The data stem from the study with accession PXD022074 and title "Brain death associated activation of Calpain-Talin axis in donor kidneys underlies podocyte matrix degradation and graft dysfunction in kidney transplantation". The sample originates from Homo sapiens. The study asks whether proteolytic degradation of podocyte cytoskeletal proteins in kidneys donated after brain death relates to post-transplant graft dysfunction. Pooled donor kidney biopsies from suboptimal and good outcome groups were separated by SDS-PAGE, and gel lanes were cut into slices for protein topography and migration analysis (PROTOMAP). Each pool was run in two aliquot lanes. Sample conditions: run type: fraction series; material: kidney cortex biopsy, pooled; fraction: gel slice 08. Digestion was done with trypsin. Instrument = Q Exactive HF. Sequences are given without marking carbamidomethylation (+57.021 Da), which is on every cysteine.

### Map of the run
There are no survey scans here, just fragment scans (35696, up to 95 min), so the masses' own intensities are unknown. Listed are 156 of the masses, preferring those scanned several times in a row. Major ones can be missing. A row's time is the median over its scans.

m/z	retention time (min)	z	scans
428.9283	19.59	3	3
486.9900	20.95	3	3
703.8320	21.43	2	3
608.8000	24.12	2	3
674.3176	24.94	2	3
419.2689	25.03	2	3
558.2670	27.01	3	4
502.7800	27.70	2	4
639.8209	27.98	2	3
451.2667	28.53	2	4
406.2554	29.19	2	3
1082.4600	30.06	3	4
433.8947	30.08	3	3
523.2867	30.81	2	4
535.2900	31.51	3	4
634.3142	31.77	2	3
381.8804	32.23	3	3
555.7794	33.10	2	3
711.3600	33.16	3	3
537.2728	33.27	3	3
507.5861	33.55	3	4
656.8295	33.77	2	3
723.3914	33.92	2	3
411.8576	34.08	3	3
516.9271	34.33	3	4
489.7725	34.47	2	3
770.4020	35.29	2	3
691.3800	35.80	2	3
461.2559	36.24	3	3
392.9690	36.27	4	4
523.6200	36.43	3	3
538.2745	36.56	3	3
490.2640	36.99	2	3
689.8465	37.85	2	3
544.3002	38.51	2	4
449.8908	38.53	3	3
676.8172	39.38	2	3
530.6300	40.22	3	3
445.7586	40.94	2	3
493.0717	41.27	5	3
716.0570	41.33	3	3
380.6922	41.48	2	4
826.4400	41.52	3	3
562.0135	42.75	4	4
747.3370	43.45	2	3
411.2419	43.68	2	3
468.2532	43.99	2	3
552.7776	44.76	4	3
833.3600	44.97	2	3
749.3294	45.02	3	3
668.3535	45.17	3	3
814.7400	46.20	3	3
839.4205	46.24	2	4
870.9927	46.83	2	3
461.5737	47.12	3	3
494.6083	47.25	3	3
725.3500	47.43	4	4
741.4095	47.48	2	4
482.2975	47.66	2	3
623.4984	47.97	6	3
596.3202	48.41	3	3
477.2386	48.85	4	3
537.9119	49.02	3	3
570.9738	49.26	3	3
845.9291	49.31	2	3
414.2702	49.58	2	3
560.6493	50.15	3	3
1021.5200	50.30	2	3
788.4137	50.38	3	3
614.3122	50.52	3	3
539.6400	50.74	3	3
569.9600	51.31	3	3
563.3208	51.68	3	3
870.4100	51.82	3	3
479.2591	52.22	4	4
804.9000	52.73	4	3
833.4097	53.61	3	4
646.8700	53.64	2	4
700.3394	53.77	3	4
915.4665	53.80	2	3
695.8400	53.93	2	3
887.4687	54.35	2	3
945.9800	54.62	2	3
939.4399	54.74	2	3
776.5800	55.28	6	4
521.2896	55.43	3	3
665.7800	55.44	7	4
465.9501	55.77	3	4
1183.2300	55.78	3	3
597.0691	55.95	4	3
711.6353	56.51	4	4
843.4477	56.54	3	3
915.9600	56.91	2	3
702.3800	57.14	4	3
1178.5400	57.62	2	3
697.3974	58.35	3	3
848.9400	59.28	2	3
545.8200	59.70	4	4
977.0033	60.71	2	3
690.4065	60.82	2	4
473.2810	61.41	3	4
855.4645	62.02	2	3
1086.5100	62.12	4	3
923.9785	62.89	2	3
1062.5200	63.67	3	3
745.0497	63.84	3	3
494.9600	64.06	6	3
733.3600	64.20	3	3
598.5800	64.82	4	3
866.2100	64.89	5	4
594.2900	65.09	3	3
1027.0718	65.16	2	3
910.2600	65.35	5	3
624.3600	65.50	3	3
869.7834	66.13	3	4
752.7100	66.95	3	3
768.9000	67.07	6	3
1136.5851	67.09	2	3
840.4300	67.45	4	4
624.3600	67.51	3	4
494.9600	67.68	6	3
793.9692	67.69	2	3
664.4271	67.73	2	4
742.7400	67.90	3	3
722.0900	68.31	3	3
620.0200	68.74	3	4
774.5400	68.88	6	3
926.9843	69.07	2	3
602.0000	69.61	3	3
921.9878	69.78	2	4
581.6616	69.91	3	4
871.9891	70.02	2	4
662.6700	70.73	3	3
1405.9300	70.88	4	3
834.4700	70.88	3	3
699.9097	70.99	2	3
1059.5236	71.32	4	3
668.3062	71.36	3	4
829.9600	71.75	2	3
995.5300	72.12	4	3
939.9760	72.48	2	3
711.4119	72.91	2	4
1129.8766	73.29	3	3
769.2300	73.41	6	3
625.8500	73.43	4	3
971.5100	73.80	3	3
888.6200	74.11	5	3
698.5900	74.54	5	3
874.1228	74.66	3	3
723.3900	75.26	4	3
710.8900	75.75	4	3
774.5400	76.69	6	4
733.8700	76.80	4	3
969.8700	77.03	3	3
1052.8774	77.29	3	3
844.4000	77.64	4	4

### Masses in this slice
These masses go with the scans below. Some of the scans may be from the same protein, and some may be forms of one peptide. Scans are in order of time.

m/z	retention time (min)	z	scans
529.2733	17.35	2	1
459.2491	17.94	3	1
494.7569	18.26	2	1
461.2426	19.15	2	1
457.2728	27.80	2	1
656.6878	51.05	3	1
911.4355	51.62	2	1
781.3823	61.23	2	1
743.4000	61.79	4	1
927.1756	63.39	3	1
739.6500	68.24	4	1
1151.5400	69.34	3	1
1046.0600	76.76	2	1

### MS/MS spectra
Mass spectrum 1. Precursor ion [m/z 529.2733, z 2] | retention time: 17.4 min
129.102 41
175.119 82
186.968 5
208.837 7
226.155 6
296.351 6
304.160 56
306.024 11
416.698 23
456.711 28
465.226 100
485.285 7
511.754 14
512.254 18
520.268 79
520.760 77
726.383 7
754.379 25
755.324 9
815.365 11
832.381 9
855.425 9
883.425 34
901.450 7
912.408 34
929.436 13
Proposed peptide: KPGGEREER
Reliability: 98%
From: Nucleolar transcription factor 1 (UBTF, P17480)
Peak annotations: 175.119 y(1), 226.155 b(2), 304.160 y(2), 416.698 y(7)²⁺, 456.711 y(8)-NH3²⁺, 465.226 y(8)²⁺, 520.268 parent-H2O²⁺, 520.760 parent-NH3²⁺, 726.383 a(7), 754.379 b(7), 815.365 y(7)-NH3, 832.381 y(7), 855.425 a(8), 883.425 b(8), 912.408 y(8)-NH3, 929.436 y(8)

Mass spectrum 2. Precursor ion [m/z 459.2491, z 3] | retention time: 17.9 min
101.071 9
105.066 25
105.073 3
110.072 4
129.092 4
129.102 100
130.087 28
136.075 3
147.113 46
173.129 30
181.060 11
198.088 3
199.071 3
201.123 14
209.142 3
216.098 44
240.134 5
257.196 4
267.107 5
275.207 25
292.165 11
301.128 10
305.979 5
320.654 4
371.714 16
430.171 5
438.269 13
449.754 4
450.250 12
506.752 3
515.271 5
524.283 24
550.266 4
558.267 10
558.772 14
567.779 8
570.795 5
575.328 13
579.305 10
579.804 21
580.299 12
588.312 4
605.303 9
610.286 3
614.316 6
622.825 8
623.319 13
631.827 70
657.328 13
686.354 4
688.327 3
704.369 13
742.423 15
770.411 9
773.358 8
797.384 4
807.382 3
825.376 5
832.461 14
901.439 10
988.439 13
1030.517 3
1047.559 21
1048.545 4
Proposed peptide: ISQSQKEHYKK
Reliability: 99%
From: Nucleolar transcription factor 1 (UBTF, P17480)
Peak annotations: 101.071 immonium Q, 110.072 immonium H, 129.102 y(1)-H2O, 130.087 y(1)-NH3, 136.075 immonium Y, 147.113 y(1), 173.129 a(2), 198.088 internal SQ-H2O, 201.123 b(2), 216.098 internal SQ, 257.196 y(2)-H2O, 267.107 internal EH, 275.207 y(2), 292.165 internal YK, 301.128 internal HY, 430.171 internal EHY, 438.269 y(3), 515.271 y(8)-H2O²⁺, 524.283 y(8)²⁺, 558.267 internal KEHY, 575.328 y(4), 579.305 y(9)-H2O²⁺, 579.804 y(9)-NH3²⁺, 588.312 y(9)²⁺, 622.825 y(10)-H2O²⁺, 623.319 y(10)-NH3²⁺, 631.827 y(10)²⁺, 686.354 y(5)-H2O, 704.369 y(5), 832.461 y(6), 1030.517 y(8)-NH3, 1047.559 y(8)

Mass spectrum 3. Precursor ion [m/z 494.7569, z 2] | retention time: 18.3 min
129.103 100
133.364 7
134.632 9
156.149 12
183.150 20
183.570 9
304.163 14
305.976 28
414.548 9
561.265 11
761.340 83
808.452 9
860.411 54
Proposed peptide: KVAEQEER
Reliability: 99%
From: Sorting nexin-29 (SNX29, Q8TEQ0)
Peak annotations: 304.163 y(2), 561.265 y(4), 761.340 y(6), 860.411 y(7)

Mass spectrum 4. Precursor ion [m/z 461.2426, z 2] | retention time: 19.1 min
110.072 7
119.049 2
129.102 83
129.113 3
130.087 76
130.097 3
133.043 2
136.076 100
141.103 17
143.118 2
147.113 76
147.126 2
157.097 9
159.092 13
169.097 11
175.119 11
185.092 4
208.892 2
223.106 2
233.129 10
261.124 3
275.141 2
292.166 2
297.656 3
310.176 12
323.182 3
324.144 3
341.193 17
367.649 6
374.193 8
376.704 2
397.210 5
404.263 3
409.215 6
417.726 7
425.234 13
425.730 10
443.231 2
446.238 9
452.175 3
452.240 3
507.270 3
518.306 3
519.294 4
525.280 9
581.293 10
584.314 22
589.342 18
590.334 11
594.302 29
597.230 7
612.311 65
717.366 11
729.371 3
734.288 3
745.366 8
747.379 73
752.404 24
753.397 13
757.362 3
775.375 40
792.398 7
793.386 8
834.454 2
Proposed peptide: SPRPSSYK
Reliability: 99%
From: Plasminogen (PLG, P00747)
Peak annotations: 129.102 y(1)-H2O, 129.113 immonium R, 130.087 y(1)-NH3, 136.076 immonium Y, 147.113 y(1), 157.097 a(2), 185.092 b(2), 292.166 y(2)-H2O, 297.656 b(6)-H2O²⁺, 310.176 y(2), 323.182 b(3)-H2O, 341.193 b(3), 397.210 y(3), 409.215 y(7)-NH3²⁺, 417.726 y(7)²⁺, 452.240 parent-H2O²⁺, 507.270 b(5)-H2O, 525.280 b(5), 581.293 y(5), 584.314 a(6), 594.302 b(6)-H2O, 612.311 b(6), 747.379 a(7), 757.362 b(7)-H2O, 775.375 b(7), 834.454 y(7)

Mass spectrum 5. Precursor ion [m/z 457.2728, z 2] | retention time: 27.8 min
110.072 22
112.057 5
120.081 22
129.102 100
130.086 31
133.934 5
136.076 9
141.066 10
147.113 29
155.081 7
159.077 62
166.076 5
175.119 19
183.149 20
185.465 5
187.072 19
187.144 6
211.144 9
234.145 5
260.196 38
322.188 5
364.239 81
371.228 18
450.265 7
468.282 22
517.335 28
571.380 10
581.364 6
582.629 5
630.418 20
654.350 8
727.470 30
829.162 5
Proposed peptide: DAPLKEIK
Reliability: 90%
From: Receptor-type tyrosine-protein phosphatase mu (PTPRM, P28827)
Peak annotations: 129.102 y(1)-H2O, 130.086 y(1)-NH3, 147.113 y(1), 159.077 a(2), 183.149 internal PL-CO, 187.072 b(2), 211.144 internal PL, 260.196 y(2), 364.239 y(6)²⁺, 371.228 y(3)-H2O, 468.282 internal PLKE, 517.335 y(4), 581.364 internal PLKEI, 630.418 y(5), 654.350 b(6), 727.470 y(6)

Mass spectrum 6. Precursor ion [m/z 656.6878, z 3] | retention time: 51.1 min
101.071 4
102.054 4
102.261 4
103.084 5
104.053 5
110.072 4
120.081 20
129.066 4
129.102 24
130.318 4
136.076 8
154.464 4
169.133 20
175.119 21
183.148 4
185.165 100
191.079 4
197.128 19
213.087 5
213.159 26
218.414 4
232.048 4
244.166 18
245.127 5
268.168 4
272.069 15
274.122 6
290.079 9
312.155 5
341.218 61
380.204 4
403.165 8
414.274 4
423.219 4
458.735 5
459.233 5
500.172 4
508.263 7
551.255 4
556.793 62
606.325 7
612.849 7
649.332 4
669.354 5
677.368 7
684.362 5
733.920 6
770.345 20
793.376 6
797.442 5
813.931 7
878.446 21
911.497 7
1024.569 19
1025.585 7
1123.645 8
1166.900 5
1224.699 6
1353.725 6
Proposed peptide: LVECLETVLNKAQEPPK
Reliability: 99%
From: AP-2 complex subunit alpha-1 (AP2A1, O95782)
Peak annotations: 101.071 immonium Q, 102.054 immonium E, 129.102 y(1)-H2O, 185.165 a(2), 213.159 b(2), 244.166 y(2), 272.069 internal EC-H2O, 274.122 internal CL, 290.079 internal EC, 341.218 y(3), 403.165 internal ECL, 612.849 y(11)²⁺, 669.354 y(6), 677.368 y(12)²⁺, 733.920 y(13)²⁺, 797.442 y(7), 813.931 y(14)²⁺, 878.446 y(15)²⁺, 911.497 y(8), 1024.569 y(9), 1123.645 y(10), 1224.699 y(11), 1353.725 y(12)

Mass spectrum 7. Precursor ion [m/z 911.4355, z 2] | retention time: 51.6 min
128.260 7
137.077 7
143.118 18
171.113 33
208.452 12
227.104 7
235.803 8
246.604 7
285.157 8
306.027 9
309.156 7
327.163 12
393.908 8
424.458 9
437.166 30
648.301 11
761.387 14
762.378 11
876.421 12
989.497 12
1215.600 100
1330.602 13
Proposed peptide: AVSSFDPEIDLSNQSGR
Reliability: 90%
From: Receptor-type tyrosine-protein phosphatase mu (PTPRM, P28827)
Peak annotations: 143.118 a(2), 171.113 b(2), 227.104 internal PE, 327.163 b(4)-H2O, 437.166 internal SSFD, 648.301 y(6), 761.387 y(7), 876.421 y(8), 989.497 y(9), 1215.600 y(11), 1330.602 y(12)

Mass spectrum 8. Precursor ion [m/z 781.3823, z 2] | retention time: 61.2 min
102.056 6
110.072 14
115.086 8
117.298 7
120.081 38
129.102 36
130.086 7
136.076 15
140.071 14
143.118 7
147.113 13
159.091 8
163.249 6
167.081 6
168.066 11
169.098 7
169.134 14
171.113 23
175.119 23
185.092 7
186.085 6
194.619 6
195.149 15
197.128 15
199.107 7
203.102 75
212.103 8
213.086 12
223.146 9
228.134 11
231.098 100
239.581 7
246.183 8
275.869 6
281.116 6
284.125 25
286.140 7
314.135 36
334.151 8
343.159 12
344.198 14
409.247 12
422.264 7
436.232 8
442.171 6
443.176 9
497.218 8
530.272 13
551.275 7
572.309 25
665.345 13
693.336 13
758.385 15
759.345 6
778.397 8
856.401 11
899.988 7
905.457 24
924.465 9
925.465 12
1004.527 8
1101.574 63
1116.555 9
Proposed peptide: TETEPVFWYYVK
Reliability: 99%
From: Sorting nexin-29 (SNX29, Q8TEQ0)
Peak annotations: 102.056 immonium E, 120.081 immonium F, 129.102 y(1)-H2O, 130.086 y(1)-NH3, 136.076 immonium Y, 147.113 y(1), 159.091 immonium W, 169.134 internal PV-CO, 197.128 internal PV, 203.102 a(2), 213.086 b(2)-H2O, 231.098 b(2), 246.183 y(2), 314.135 b(3)-H2O, 344.198 internal PVF, 409.247 y(3), 443.176 b(4)-H2O, 497.218 internal FWY, 572.309 y(4), 693.336 internal PVFWY, 758.385 y(5), 856.401 internal PVFWYY, 905.457 y(6), 1004.527 y(7), 1101.574 y(8)

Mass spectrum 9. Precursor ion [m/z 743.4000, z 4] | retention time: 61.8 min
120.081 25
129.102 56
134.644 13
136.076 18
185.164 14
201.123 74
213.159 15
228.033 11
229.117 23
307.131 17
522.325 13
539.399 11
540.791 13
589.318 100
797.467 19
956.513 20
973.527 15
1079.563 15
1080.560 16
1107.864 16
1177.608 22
Proposed peptide: KETLIQLM[Oxidation]PFFVDITPPGEPVNSRPK picked at isotope +1
Reliability: 60%
From: Sorting nexin-29 (SNX29, Q8TEQ0), if the peptide is right
Peak annotations: 120.081 immonium F, 129.102 y(1)-H2O, 540.791 y(10)²⁺, 589.318 y(11)²⁺, 797.467 y(7), 956.513 b(8)-NH3, 973.527 b(8), 1080.560 y(10), 1177.608 y(11)

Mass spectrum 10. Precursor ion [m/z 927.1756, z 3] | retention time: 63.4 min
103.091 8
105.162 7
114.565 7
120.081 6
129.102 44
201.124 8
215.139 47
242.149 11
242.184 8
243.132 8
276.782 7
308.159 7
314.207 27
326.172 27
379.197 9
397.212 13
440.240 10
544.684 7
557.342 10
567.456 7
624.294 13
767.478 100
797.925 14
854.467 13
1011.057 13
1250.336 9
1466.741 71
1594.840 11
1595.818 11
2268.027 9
Proposed peptide: EITASSAVSILIKPEQETDPLPVVSR
Reliability: 90%
From: Sorting nexin-29 (SNX29, Q8TEQ0)
Peak annotations: 201.124 internal SI, 215.139 a(2), 242.184 internal IK, 243.132 b(2), 314.207 internal SIL, 326.172 b(3)-H2O, 397.212 b(4)-H2O, 557.342 y(5), 767.478 y(7), 797.925 y(14)²⁺, 854.467 y(15)²⁺, 1011.057 y(18)²⁺, 1466.741 y(13), 1594.840 y(14)

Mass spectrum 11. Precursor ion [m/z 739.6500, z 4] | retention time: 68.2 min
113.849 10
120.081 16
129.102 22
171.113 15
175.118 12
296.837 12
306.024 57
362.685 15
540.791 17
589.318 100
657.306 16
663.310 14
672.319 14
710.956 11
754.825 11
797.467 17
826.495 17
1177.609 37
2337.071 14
Proposed peptide: KETLIQLMPFFVDITPPGEPVNSRPK picked at isotope +2
Reliability: 60%
From: Sorting nexin-29 (SNX29, Q8TEQ0), if the peptide is right
Peak annotations: 120.081 immonium F, 129.102 y(1)-H2O, 540.791 y(10)²⁺, 589.318 y(11)²⁺, 797.467 y(7), 826.495 b(7), 1177.609 y(11)

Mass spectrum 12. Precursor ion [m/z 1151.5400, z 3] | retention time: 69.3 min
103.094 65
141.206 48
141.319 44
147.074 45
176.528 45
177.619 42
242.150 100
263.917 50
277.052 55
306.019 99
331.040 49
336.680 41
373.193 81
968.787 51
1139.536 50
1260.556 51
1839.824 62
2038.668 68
Proposed peptide: IQMMQLQSTDPYLDDFYYQNYFEKLEK picked at isotope +2
Reliability: 30%
From: Protein PAT1 homolog 1 (PATL1, Q86TB9), if the peptide is right
Peak annotations: 242.150 b(2), 373.193 b(3)

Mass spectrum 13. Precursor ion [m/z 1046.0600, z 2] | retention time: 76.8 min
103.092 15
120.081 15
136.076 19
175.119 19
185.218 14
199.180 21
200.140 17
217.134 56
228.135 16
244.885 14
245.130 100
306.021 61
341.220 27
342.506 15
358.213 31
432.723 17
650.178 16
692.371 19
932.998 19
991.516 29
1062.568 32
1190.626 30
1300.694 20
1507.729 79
Proposed peptide: ILPFLSTEQAADILMTTAR
Reliability: 90%
From: Protein PAT1 homolog 1 (PATL1, Q86TB9)
Peak annotations: 120.081 immonium F, 175.119 y(1), 199.180 a(2), 358.213 internal LPF, 692.371 y(6), 991.516 y(9), 1062.568 y(10), 1190.626 y(11), 1507.729 y(14)

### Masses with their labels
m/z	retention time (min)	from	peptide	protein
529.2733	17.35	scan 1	KPGGEREER	UBTF
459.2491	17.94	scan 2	ISQSQKEHYKK	UBTF
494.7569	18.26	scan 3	KVAEQEER	SNX29
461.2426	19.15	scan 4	SPRPSSYK	PLG
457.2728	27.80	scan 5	DAPLKEIK	PTPRM
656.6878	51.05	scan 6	LVECLETVLNKAQEPPK	AP2A1
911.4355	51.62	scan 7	AVSSFDPEIDLSNQSGR	PTPRM
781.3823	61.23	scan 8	TETEPVFWYYVK	SNX29
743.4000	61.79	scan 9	KETLIQLM[Oxidation]PFFVDITPPGEPVNSRPK picked at isotope +1 (uncertain)	SNX29, if the peptide is right
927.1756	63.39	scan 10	EITASSAVSILIKPEQETDPLPVVSR	SNX29
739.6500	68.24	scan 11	KETLIQLMPFFVDITPPGEPVNSRPK picked at isotope +2 (uncertain)	SNX29, if the peptide is right
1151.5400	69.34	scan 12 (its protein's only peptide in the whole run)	IQMMQLQSTDPYLDDFYYQNYFEKLEK picked at isotope +2 (only a guess)	PATL1, if the peptide is right (rests on one peptide)
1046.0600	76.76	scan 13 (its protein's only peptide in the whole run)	ILPFLSTEQAADILMTTAR	PATL1 (rests on one peptide)

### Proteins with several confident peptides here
- Scans 1 and 2: 2 peptides of Nucleolar transcription factor 1 (UBTF, P17480). These scans cover residues 470-478 and 607-617 of its 764 residues.
- Scans 3, 8 and 10: 3 peptides of Sorting nexin-29 (SNX29, Q8TEQ0). These scans cover residues 80-91, 220-245 and 515-522 of its 813 residues. Scans 9 and 11 may belong here too.
- Scans 5 and 7: 2 peptides of Receptor-type tyrosine-protein phosphatase mu (PTPRM, P28827). These scans cover residues 227-234 and 522-538 of its 1452 residues.